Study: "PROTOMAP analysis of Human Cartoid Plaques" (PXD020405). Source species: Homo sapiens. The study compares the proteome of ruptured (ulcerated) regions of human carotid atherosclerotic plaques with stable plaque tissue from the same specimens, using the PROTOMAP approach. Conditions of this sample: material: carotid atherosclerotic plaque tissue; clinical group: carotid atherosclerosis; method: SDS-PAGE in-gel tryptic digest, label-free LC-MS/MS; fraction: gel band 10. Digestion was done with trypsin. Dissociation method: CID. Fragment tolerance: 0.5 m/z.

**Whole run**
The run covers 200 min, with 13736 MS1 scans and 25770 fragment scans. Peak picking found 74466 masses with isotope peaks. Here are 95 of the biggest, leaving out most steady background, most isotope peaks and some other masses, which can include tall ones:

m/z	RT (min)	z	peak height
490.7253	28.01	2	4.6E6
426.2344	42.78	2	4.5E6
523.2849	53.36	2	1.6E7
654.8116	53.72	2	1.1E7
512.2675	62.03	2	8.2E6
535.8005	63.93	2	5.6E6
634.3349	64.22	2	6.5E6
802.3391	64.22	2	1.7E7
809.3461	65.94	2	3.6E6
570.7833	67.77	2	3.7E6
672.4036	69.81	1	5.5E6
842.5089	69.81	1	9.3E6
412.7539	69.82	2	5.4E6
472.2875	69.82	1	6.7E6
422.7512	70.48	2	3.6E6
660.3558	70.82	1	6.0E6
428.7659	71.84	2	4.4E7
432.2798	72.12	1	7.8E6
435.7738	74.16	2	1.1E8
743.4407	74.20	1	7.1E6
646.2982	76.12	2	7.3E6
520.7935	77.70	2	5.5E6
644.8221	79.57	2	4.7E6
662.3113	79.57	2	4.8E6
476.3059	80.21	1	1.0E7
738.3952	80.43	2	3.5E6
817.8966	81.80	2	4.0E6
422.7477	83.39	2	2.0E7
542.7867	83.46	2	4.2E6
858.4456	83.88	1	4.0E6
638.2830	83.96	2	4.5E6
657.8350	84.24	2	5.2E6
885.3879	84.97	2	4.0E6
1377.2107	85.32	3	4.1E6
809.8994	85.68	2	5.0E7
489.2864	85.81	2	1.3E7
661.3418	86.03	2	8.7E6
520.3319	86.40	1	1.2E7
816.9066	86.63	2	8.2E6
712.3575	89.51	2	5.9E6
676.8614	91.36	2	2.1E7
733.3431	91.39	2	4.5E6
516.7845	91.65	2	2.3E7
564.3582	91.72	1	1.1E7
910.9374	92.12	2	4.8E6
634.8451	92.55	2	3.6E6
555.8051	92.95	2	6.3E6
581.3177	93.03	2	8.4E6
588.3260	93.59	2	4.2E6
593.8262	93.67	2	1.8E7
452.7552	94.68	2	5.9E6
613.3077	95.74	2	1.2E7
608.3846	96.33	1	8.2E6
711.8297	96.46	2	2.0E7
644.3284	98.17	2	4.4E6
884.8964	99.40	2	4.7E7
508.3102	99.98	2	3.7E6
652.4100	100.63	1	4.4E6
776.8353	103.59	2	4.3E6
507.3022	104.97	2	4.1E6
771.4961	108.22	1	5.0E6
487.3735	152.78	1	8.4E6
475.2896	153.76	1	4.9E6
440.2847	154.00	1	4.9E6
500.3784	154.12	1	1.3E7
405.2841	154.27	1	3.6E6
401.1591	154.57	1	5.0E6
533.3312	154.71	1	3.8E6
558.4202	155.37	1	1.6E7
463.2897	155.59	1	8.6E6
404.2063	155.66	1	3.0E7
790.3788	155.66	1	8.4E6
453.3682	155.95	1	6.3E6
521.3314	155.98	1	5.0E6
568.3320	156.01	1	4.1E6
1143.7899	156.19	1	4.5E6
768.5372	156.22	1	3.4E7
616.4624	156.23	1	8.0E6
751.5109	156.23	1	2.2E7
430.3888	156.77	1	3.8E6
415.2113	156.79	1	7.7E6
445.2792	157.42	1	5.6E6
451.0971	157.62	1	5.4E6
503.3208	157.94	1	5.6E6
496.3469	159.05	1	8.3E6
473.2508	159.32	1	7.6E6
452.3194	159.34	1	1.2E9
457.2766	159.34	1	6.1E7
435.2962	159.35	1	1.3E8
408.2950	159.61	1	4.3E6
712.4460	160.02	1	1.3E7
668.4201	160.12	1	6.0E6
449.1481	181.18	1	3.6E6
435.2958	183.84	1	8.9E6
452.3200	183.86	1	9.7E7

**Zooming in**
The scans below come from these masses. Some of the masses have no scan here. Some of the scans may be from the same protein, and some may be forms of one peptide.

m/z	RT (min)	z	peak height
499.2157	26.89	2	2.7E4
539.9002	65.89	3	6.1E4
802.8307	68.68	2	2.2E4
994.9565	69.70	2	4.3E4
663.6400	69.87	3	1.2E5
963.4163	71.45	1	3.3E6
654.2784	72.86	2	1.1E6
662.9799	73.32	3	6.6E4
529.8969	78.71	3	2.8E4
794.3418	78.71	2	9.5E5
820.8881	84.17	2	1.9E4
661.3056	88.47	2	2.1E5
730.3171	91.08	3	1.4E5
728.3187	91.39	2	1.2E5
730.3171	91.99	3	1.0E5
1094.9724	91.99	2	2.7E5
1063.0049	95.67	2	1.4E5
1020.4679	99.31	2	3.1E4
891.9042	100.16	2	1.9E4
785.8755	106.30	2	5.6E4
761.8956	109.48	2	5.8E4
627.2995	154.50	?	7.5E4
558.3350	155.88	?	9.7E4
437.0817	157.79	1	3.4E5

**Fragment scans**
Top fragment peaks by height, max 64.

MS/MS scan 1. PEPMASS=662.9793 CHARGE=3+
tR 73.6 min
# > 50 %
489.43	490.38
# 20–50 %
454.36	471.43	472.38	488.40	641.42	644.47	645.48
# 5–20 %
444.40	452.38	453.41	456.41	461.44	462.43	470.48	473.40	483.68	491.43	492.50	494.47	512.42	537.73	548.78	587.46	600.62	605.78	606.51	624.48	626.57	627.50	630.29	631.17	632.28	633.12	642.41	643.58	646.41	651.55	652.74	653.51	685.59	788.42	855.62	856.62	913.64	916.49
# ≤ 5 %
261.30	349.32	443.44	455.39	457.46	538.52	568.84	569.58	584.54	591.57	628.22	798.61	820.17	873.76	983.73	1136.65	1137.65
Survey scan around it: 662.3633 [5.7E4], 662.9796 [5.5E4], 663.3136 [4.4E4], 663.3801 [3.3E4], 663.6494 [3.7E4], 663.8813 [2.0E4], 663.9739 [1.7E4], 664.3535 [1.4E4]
Proposed sequence: IQKLESDVSAQM(+15.99)EYC(+71.04)R, probability 70%; else other, probability 30%
From: Fibrinogen beta chain (FGB, P02675), if the peptide is right
Fragment ions:
mz,ion
644.47,y10^2
641.42,y4
788.42,y5
642.41,y4 isotope
913.64,b8
916.49,y6
587.46,y9^2
512.42,y3
537.73,y8^2
349.32,y2

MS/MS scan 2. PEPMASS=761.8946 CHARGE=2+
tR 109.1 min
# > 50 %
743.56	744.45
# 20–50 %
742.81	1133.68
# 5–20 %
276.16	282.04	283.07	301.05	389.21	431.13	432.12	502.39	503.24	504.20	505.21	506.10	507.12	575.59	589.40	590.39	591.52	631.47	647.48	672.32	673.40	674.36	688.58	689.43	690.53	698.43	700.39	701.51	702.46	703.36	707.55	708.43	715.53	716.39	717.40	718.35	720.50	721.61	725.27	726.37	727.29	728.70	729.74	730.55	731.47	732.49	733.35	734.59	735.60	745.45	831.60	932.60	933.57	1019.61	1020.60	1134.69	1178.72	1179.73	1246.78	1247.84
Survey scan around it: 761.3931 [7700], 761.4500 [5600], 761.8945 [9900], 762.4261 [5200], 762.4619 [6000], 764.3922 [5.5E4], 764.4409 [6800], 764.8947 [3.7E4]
Proposed sequence: QFLIEIM(+15.99)EINEK, probability 99%
From: Iron-sulfur cluster co-chaperone protein HscB (HSCB, Q8IWL3)
Fragment ions:
mz,ion
744.45,b6
1133.68,b9
745.45,b6 isotope
503.24,y4
389.21,b3
276.16,y2 or b2
502.39,b4
631.47,b5
504.20,y4 isotope

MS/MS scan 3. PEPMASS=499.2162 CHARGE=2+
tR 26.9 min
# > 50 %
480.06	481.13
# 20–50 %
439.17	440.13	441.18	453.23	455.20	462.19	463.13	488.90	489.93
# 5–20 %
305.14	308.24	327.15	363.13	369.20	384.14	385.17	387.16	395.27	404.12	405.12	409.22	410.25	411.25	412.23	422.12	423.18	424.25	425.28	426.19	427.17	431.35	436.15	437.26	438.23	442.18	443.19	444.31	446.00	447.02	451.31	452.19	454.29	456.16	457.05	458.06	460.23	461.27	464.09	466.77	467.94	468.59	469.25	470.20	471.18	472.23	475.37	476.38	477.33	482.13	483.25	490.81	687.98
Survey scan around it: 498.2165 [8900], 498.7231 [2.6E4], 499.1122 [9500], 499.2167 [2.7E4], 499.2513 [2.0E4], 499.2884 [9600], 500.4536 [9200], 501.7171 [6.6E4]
Proposed sequence: M(+15.99)C(+57.02)SLPM(+15.99)AR, probability 90%
From: Interleukin-1 family member 10 (IL1F10, Q8WWZ1)
Fragment ions:
mz,ion
308.24,b2

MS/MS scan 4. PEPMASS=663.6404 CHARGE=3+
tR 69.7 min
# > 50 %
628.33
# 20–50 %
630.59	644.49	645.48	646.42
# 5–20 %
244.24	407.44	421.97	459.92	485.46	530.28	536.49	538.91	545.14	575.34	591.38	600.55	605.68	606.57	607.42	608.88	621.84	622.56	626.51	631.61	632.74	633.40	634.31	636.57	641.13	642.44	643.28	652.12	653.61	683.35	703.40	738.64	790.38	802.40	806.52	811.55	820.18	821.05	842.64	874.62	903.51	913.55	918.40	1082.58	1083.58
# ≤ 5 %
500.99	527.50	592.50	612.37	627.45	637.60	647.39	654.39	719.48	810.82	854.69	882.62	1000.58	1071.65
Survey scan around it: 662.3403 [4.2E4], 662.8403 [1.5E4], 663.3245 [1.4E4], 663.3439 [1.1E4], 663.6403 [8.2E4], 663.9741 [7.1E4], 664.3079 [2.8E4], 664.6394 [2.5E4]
Proposed sequence: IQKLESDVSAQM(+31.99)EYC(+57.02)R, probability 80%; else other, probability 20%
From: Fibrinogen beta chain (FGB, P02675), if the peptide is right
Fragment ions:
mz,ion
645.48,y10^2
600.55,b11^2
536.49,b10^2
538.91,y8^2
874.62,y14^2
913.55,b8
790.38,y5
918.40,y6
1071.65,b10
500.99,b9^2
612.37,b5
1000.58,b9

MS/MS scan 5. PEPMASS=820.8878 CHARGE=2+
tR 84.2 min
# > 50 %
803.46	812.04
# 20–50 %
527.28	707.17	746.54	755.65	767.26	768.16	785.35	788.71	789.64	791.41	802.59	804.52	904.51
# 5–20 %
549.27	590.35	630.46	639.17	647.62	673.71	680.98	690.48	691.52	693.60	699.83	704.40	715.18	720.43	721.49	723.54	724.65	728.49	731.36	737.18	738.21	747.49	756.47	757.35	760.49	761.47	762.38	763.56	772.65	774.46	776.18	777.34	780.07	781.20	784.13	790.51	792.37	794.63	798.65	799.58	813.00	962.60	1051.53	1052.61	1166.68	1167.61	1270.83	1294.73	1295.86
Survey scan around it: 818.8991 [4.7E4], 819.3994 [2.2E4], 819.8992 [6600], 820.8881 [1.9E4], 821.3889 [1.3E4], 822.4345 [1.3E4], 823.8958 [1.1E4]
Proposed sequence: YRGTAGNALM(+15.99)DGASQL, probability 99%
From: Fibrinogen beta chain (FGB, P02675)
Fragment ions:
mz,ion
812.04,precursor-H2O^2
904.51,b9
791.41,b8
1294.73,b13
737.18,y7
1295.86,b13 isotope
1166.68,b11
1051.53,b10
549.27,b5
792.37,b8 isotope
774.46,b8-NH3
1167.61,b11 isotope
590.35,y6
720.43,b7
1052.61,b10 isotope

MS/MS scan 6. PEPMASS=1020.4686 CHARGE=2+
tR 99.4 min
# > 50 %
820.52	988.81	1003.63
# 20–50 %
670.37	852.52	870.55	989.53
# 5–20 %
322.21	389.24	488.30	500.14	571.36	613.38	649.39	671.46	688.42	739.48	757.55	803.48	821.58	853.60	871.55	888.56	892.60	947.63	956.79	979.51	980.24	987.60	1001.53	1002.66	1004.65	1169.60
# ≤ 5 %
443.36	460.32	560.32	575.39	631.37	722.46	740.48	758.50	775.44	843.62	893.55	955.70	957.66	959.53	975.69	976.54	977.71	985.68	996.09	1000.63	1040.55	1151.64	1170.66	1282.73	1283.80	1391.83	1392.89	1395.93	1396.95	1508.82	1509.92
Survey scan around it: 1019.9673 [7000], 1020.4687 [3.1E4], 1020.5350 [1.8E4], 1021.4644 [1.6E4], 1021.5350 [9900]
Proposed sequence: M(+15.99)GPTELLIEM(+31.99)EDWKGDK, probability 20%; else M(+15.99)GPTELLIEMEDW(+31.99)KGDK, probability 15%; else other, probability 65%
The peaks do not settle the modification site.
From: Fibrinogen beta chain (FGB, P02675), if the peptide is right
Fragment ions (top candidate):
mz,ion
852.52,b14-H2O^2
1169.60,y9
1282.73,y10
1508.82,y12
1509.92,y12 isotope
1000.63,b9
1283.80,y10 isotope
1040.55,y8
1170.66,y9 isotope

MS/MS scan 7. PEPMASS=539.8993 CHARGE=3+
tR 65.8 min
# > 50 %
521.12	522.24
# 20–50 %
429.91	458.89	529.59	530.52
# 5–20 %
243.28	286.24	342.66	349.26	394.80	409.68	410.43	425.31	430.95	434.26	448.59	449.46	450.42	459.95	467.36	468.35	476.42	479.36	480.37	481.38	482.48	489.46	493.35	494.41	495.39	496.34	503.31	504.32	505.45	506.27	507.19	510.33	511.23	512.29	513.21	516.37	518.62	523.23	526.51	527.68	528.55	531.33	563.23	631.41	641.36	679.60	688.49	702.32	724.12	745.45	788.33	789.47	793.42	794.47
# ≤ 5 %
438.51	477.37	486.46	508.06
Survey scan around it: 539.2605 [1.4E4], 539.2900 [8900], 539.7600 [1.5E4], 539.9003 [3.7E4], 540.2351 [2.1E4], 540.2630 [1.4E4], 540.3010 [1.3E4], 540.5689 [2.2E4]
Proposed sequence: LESDVSAQM(+15.99)EYC(+71.04)R, probability 70%; else other, probability 30%
From: Fibrinogen beta chain (FGB, P02675), if the peptide is right
Fragment ions:
mz,ion
458.89,y6^2
512.29,y3
494.41,y7^2
688.49,y11^2
641.36,y4
489.46,b9^2
788.33,y5
394.80,y5^2
480.37,b9-H2O^2
349.26,y2
513.21,y3 isotope
631.41,b6
789.47,y5 isotope
702.32,b7
243.28,b2

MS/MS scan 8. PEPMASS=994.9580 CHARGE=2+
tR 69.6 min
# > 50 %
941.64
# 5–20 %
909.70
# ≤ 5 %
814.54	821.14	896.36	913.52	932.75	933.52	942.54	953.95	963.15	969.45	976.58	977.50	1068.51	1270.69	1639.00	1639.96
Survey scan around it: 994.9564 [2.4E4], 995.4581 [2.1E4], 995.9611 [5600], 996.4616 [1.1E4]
Proposed sequence: IQKLESDVSAQM(+31.99)EYC(+57.02)R, probability 35%; else other, probability 65%
From: Fibrinogen beta chain (FGB, P02675), if the peptide is right
Fragment ions:
mz,ion
913.52,b8

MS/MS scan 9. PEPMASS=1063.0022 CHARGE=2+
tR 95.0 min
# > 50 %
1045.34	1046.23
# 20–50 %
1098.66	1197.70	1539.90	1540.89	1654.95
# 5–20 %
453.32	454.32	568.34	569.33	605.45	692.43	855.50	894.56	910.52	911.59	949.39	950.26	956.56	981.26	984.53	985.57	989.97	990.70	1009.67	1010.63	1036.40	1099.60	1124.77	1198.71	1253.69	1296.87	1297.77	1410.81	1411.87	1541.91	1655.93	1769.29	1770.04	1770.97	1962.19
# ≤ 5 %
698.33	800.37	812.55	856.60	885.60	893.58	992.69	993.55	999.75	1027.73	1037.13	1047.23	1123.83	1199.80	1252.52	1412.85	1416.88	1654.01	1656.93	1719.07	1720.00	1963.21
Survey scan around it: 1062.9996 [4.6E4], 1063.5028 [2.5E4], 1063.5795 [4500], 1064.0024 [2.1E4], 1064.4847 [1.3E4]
Proposed sequence: QVKDN(+0.98)ENVVNEYSSELEK, probability 95%
From: Fibrinogen beta chain (FGB, P02675)
Fragment ions:
mz,ion
1098.66,y9
1539.90,y13
1197.70,y10
1654.95,y14
1540.89,y13 isotope
1198.71,y10 isotope
569.33,b5-NH3
855.50,y7
1655.93,y14 isotope
949.39,y16^2
1099.60,y9 isotope
984.53,y8
981.26,b17-H2O^2
692.43,y6
1010.63,b9-NH3
454.32,b4-NH3
568.34,b5-H2O
1770.04,y15
1411.87,y12 isotope
1410.81,y12
911.59,b8-NH3
1296.87,y11
1253.69,b11-NH3
1770.97,y15 isotope
1009.67,b9-H2O
985.57,y8 isotope
910.52,b8-H2O
1297.77,y11 isotope
605.45,y5
453.32,b4-H2O
1962.19,b17-NH3
1124.77,b10-NH3
1963.21,b17-NH3 isotope
1123.83,b10-H2O
1027.73,b9
885.60,y15^2
698.33,b6-NH3
812.55,b7-NH3
1720.00,b15-NH3
1416.88,b12-NH3
856.60,y7 isotope
1719.07,b15-H2O

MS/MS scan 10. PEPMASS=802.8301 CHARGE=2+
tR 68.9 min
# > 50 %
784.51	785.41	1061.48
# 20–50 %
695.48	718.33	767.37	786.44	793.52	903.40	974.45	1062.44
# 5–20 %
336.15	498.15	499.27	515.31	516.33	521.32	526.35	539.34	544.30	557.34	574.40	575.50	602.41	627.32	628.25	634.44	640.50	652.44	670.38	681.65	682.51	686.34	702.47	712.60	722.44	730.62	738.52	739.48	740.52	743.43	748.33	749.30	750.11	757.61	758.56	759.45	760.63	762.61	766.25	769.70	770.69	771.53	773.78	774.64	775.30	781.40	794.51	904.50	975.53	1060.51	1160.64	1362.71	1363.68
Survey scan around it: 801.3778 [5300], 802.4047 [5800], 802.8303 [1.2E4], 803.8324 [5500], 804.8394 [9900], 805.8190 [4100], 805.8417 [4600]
Proposed sequence: LESDVSAQ(+0.98)M(+15.99)EYC(+57.02)R, probability 90%
From: Fibrinogen beta chain (FGB, P02675)
Fragment ions:
mz,ion
1061.48,y8
793.52,precursor-H2O^2
974.45,y7
1062.44,y8 isotope
903.40,y6
498.15,y3
1362.71,y11
526.35,b5-H2O
1363.68,y11 isotope
904.50,y6 isotope
544.30,b5
702.47,b7
975.53,y7 isotope
1160.64,y9
627.32,y4

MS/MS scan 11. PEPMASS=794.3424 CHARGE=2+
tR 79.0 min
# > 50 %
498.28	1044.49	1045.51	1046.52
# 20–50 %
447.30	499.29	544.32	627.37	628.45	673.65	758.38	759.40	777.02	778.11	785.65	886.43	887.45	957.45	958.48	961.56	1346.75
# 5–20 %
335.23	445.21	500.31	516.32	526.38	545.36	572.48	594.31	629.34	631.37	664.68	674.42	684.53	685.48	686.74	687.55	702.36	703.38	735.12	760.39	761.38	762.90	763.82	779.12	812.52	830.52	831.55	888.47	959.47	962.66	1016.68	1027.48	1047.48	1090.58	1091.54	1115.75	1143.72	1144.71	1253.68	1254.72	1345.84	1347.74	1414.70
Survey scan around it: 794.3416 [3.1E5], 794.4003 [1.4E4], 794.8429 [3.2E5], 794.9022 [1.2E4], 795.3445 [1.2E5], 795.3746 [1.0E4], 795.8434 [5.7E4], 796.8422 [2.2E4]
Relative to scan 10, this peptide measures about 16.98 Da lighter. Shared peaks include that scan's b5, b7, y3 and y4. Moved by the same mass: scan 10's y6 to 886.43, y7 to 957.45, y8 to 1044.49.
Proposed sequence: LESDVSAQMEYC(+57.02)R, probability 99%
From: Fibrinogen beta chain (FGB, P02675)
Fragment ions:
mz,ion
1044.49,y8
498.28,y3
758.38,y5
544.32,b5
627.37,y4
673.65,y11^2
785.65,precursor-H2O^2
886.43,y6
957.45,y7
499.29,y3 isotope
961.56,b9
1090.58,b10
702.36,b7
830.52,b8
545.36,b5 isotope
526.38,b5-H2O
335.23,y2
631.37,b6
516.32,a5
831.55,b8 isotope
445.21,b4
962.66,b9 isotope
572.48,y9^2
1253.68,b11
1027.48,y8-NH3
812.52,b8-H2O

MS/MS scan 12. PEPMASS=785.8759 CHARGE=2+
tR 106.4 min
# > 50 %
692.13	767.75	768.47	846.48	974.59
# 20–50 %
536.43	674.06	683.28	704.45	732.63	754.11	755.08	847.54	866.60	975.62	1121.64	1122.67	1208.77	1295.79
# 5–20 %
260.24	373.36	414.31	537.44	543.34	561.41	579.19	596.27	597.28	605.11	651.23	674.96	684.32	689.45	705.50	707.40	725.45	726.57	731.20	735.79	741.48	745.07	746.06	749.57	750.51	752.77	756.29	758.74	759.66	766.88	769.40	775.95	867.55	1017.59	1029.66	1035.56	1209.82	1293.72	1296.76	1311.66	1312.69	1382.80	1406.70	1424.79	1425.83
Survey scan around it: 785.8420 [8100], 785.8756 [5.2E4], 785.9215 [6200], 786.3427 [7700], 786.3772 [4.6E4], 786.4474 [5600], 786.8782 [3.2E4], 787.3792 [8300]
Proposed sequence: TSSSSFQYM(+15.99)YLLK, probability 99%
From: Fibrinogen beta chain (FGB, P02675)
Fragment ions:
mz,ion
692.13,y11^2
974.59,y7
846.48,y6
683.28,y5
1121.64,y8
975.62,y7 isotope
1122.67,y8 isotope
1208.77,y9
536.43,y4
847.54,y6 isotope
1295.79,y10
1209.82,y9 isotope
684.32,y5 isotope
561.41,y8^2
725.45,b7
707.40,b7-H2O
1424.79,b12
1311.66,b11
1406.70,b12-H2O
597.28,b6
1382.80,y11
605.11,y9^2
1296.76,y10 isotope
1312.69,b11 isotope
537.44,y4 isotope
373.36,y3
726.57,b7 isotope
260.24,y2
1035.56,b9
1017.59,b9-H2O
1293.72,b11-H2O

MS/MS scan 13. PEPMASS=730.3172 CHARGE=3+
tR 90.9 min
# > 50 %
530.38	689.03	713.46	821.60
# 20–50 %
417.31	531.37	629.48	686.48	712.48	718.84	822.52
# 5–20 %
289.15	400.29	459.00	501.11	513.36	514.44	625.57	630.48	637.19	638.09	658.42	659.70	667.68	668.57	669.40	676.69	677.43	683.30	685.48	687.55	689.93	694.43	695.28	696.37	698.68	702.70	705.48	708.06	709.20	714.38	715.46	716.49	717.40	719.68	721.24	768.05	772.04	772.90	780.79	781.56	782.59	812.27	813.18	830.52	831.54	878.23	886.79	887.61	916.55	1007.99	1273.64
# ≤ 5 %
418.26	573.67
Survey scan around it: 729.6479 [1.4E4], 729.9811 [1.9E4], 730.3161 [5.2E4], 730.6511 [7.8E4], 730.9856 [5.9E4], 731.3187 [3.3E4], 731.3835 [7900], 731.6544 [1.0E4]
Proposed sequence: VYC(+57.02)DM(+31.99)NTENGGWTVIQNR, probability 30%; else other, probability 70%
From: Fibrinogen beta chain (FGB, P02675), if the peptide is right
Fragment ions:
mz,ion
821.60,b14-H2O^2
530.38,y4
713.46,y6-NH3
629.48,y5
712.48,y6-H2O
417.31,y3
531.37,y4 isotope
772.04,b13-H2O^2
714.38,y6-NH3 isotope
830.52,b14^2
630.48,y5 isotope
886.79,b15^2
780.79,b13^2
289.15,y2
637.19,b11^2 or y11^2
683.30,b5-H2O
513.36,y4-NH3
1007.99,b17^2
400.29,y3-NH3
418.26,y3 isotope

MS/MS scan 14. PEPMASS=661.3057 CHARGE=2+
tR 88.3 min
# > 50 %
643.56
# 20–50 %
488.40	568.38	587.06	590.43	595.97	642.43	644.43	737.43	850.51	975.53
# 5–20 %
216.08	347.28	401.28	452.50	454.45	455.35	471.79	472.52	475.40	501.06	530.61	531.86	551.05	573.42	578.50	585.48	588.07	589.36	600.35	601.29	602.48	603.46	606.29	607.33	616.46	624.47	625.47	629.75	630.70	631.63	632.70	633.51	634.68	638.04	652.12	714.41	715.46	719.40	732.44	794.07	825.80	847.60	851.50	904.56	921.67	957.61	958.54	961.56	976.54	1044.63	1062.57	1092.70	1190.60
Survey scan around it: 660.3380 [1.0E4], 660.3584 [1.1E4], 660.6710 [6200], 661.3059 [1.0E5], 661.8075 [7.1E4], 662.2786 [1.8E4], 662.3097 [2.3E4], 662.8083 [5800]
Relative to scan 5, the neutral mass is about 319.16 Da lighter. Recurring here: that scan's y6 and y7. Moved by the same mass: that scan's b8 to 472.52 (b6 here), b9 to 585.48 (b7 here), b10 to 732.44 (b8 here), b11 to 847.60 (b9 here), b13 to 975.53 (b11 here).
Proposed sequence: GTAGNALM(+15.99)DGASQL, probability 99%
From: Fibrinogen beta chain (FGB, P02675)
Fragment ions:
mz,ion
975.53,b11
737.43,y7
850.51,y8
590.43,y6
568.38,b7-NH3
347.28,y3
1062.57,b12
732.44,b8
455.35,b6-NH3
976.54,b11 isotope
921.67,y9
585.48,b7
719.40,y7-H2O
851.50,y8 isotope
472.52,b6
1190.60,b13
1044.63,b12-H2O
454.45,b6-H2O
573.42,y6-NH3
715.46,b8-NH3
714.41,b8-H2O
847.60,b9
1092.70,y11
475.40,y5

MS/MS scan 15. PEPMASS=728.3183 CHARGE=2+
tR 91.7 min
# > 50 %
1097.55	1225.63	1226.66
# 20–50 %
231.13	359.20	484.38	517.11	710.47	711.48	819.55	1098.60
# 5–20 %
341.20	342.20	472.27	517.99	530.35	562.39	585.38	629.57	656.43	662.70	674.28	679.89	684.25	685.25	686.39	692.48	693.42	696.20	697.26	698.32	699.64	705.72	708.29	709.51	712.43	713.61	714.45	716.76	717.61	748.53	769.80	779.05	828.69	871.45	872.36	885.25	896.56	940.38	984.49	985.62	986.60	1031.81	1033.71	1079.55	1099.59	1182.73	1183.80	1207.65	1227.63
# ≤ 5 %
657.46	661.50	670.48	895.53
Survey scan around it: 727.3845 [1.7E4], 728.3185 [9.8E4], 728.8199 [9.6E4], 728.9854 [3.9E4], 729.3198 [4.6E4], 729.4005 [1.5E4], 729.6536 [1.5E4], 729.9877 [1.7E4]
Proposed sequence: GGETSEM(+15.99)YLIQPD, probability 99%
From: Fibrinogen beta chain (FGB, P02675)
Fragment ions:
mz,ion
1225.63,b11
1097.55,b10
1226.66,b11 isotope
1098.60,b10 isotope
231.13,y2
359.20,y3
341.20,y3-H2O
984.49,b9
708.29,b7
871.45,b8
585.38,y5
985.62,b9 isotope
1079.55,b10-H2O
472.27,y4
748.53,y6
872.36,b8 isotope
1207.65,b11-H2O
895.53,y7

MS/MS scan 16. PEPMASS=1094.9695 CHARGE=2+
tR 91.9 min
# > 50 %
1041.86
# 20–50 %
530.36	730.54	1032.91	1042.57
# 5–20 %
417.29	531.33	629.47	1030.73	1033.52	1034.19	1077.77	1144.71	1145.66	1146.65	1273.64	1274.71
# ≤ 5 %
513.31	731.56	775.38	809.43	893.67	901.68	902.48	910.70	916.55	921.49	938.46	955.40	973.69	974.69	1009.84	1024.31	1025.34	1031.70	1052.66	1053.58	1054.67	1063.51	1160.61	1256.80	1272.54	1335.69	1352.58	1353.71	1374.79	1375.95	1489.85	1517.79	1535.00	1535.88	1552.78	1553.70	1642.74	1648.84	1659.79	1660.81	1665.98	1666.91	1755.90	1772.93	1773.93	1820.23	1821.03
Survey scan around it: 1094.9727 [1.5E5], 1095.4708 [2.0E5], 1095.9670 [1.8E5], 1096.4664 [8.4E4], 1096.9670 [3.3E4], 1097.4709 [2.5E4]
Proposed sequence: VYC(+57.02)DM(+31.99)NTENGGWTVIQNR, probability 85%; else other, probability 15%
From: Fibrinogen beta chain (FGB, P02675)
Fragment ions:
mz,ion
530.36,y4
730.54,y6
1030.73,y9
417.29,y3
629.47,y5
1144.71,y10
531.33,y4 isotope
1031.70,y9 isotope
731.56,y6 isotope
973.69,y8
974.69,y8 isotope
513.31,y4-NH3
1374.79,y12
1642.74,b14-NH3
1659.79,b14
1772.93,b15
1773.93,b15 isotope

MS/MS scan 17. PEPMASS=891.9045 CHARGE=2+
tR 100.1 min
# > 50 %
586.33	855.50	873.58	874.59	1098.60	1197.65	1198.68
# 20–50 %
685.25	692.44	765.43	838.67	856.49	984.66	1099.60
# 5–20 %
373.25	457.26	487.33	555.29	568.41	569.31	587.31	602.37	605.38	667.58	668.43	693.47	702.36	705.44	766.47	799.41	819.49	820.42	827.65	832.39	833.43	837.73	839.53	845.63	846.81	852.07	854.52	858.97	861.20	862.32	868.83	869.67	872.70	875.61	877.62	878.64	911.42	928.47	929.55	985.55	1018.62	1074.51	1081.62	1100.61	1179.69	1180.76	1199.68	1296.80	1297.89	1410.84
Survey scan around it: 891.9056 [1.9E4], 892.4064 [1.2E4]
Proposed sequence: none found

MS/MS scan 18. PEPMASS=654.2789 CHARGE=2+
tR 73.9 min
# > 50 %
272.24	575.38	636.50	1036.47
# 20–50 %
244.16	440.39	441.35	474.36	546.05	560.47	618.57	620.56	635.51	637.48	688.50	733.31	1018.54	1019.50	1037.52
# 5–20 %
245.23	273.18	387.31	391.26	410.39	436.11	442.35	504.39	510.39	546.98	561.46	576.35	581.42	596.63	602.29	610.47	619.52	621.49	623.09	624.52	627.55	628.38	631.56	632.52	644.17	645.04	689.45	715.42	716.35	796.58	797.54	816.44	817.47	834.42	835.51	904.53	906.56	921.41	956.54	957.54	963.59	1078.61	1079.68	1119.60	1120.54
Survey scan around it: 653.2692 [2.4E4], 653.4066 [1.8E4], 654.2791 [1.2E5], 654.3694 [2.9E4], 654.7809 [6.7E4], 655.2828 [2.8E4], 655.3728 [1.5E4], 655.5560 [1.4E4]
Proposed sequence: DNDGW(+31.99)LTSDPR, probability 90%
From: Fibrinogen beta chain (FGB, P02675)
Fragment ions:
mz,ion
272.24,y2
1036.47,b9
575.38,y5
1037.52,b9 isotope
474.36,y4
688.50,y6
1018.54,b9-H2O
733.31,b6
834.42,b7
1078.61,y9
716.35,b6-NH3
963.59,y8
817.47,b7-NH3
576.35,y5 isotope
387.31,y3
921.41,b8
689.45,y6 isotope
904.53,b8-NH3
816.44,b7-H2O
602.29,b5-H2O
835.51,b7 isotope
906.56,y7
715.42,b6-H2O
1079.68,y9 isotope

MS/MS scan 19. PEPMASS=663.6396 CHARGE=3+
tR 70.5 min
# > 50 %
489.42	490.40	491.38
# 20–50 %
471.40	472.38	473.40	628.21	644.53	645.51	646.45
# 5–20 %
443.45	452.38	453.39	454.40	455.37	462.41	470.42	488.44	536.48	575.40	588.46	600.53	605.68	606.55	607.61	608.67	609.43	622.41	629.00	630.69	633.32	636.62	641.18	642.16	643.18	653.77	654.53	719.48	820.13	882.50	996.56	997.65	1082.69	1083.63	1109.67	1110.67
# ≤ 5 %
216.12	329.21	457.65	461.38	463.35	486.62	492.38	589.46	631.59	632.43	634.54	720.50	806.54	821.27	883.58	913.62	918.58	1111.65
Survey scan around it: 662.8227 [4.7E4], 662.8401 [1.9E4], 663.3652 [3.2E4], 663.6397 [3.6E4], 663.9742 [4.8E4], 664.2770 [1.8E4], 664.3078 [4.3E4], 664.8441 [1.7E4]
Proposed sequence: unidentified

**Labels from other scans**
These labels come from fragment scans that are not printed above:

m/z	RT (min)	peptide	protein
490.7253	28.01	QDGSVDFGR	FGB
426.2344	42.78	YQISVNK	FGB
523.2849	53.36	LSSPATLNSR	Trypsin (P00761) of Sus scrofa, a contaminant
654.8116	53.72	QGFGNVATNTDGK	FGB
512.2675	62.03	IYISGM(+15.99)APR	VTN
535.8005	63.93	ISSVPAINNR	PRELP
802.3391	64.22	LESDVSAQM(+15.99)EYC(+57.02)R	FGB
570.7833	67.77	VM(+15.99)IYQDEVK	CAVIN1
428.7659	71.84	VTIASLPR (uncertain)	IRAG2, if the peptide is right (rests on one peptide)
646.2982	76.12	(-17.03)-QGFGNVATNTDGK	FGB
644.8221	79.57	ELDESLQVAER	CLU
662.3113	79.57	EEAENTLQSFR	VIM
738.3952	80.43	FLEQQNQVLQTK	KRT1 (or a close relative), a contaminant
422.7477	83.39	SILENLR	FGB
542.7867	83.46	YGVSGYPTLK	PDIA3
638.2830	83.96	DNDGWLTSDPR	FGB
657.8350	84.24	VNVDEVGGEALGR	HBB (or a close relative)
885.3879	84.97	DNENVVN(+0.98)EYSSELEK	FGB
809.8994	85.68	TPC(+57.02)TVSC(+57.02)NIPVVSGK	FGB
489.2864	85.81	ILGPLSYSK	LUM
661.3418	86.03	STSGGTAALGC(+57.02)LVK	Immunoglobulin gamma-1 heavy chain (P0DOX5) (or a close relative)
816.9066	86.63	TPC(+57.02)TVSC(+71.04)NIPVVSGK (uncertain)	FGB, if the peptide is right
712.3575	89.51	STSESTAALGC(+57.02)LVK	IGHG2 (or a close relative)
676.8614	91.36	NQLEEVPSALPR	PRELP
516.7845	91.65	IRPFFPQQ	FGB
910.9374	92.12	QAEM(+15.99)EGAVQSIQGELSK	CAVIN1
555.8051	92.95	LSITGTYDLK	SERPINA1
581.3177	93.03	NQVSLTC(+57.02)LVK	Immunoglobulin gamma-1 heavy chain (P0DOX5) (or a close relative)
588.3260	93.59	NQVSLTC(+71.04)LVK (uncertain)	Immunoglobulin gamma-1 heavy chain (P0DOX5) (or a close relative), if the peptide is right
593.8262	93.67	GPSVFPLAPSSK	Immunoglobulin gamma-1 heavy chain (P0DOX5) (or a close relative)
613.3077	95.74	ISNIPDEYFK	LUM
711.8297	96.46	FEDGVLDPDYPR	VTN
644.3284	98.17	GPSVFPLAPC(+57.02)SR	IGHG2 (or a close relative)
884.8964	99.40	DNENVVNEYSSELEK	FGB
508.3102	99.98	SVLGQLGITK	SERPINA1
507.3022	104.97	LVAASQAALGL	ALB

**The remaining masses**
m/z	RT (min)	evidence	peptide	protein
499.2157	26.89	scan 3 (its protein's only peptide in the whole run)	M(+15.99)C(+57.02)SLPM(+15.99)AR	IL1F10 (rests on one peptide)
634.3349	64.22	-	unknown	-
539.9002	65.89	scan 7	LESDVSAQM(+15.99)EYC(+71.04)R (uncertain)	FGB, if the peptide is right
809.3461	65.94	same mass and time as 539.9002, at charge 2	LESDVSAQM(+15.99)EYC(+71.04)R (uncertain)	FGB, if the peptide is right
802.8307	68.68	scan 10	LESDVSAQ(+0.98)M(+15.99)EYC(+57.02)R	FGB
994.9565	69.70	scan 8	IQKLESDVSAQM(+31.99)EYC(+57.02)R (only a guess)	FGB, if the peptide is right
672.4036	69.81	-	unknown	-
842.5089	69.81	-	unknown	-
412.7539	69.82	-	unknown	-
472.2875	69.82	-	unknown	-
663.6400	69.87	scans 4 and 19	IQKLESDVSAQM(+31.99)EYC(+57.02)R (uncertain)	FGB, if the peptide is right
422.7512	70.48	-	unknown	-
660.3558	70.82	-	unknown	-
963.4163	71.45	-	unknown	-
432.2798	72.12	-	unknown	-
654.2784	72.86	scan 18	DNDGW(+31.99)LTSDPR	FGB
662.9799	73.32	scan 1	IQKLESDVSAQM(+15.99)EYC(+71.04)R (uncertain)	FGB, if the peptide is right
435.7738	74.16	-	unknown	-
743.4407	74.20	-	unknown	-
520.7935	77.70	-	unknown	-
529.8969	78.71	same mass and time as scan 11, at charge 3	LESDVSAQMEYC(+57.02)R	FGB
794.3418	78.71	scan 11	LESDVSAQMEYC(+57.02)R	FGB
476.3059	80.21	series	probably a PEG-type polymer or detergent, in a series with steps of C2H4O	-
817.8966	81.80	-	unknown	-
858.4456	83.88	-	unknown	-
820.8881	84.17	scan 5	YRGTAGNALM(+15.99)DGASQL	FGB
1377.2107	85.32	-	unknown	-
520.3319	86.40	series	probably a PEG-type polymer or detergent, in a series with steps of C2H4O	-
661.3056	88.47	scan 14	GTAGNALM(+15.99)DGASQL	FGB
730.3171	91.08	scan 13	VYC(+57.02)DM(+31.99)NTENGGWTVIQNR (only a guess)	FGB, if the peptide is right
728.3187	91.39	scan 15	GGETSEM(+15.99)YLIQPD	FGB
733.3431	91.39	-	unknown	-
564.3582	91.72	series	probably a PEG-type polymer or detergent, in a series with steps of C2H4O	-
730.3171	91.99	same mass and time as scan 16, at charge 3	VYC(+57.02)DM(+31.99)NTENGGWTVIQNR	FGB
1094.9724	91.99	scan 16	VYC(+57.02)DM(+31.99)NTENGGWTVIQNR	FGB
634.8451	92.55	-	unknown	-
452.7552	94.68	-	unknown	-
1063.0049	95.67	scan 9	QVKDN(+0.98)ENVVNEYSSELEK	FGB
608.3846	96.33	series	probably a PEG-type polymer or detergent, in a series with steps of C2H4O	-
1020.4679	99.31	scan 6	M(+15.99)GPTELLIEM(+31.99)EDWKGDK (only a guess)	FGB, if the peptide is right
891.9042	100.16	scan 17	unknown	-
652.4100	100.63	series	probably a PEG-type polymer or detergent, in a series with steps of C2H4O	-
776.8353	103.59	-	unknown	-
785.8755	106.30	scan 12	TSSSSFQYM(+15.99)YLLK	FGB
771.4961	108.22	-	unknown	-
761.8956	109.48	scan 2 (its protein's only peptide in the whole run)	QFLIEIM(+15.99)EINEK	HSCB (rests on one peptide)
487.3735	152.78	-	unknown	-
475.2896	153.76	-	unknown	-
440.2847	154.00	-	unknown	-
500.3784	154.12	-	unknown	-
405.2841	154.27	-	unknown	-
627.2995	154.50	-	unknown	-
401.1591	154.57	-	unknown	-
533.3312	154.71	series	probably a PEG-type polymer or detergent, in a series with steps of C2H4O	-
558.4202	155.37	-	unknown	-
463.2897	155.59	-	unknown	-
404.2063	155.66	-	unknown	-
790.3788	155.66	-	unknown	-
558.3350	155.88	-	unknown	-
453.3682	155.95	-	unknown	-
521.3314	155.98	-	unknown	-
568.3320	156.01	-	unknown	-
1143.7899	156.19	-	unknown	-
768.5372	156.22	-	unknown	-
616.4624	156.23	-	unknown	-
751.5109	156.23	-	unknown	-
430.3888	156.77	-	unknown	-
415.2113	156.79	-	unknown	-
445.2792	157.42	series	probably a PEG-type polymer or detergent, in a series with steps of C2H4O	-
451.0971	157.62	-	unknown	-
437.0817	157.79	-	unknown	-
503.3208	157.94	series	probably a PEG-type polymer or detergent, in a series with steps of C2H4O	-
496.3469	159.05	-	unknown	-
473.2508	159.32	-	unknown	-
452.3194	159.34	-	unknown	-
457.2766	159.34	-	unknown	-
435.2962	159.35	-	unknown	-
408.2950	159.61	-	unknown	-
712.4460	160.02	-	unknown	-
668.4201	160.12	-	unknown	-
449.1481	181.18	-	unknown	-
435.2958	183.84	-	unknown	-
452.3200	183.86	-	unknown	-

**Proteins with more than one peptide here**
- Scans 5, 9, 10, 11, 12, 14, 15, 16 and 18: 8 peptides of Fibrinogen beta chain (FGB, P02675). These scans cover residues 140-152, 161-178, 212-224, 248-260, 268-285, 375-390 and 411-421 of its 491 residues. Scans 1, 4, 6, 7, 8 and 13 may belong here too.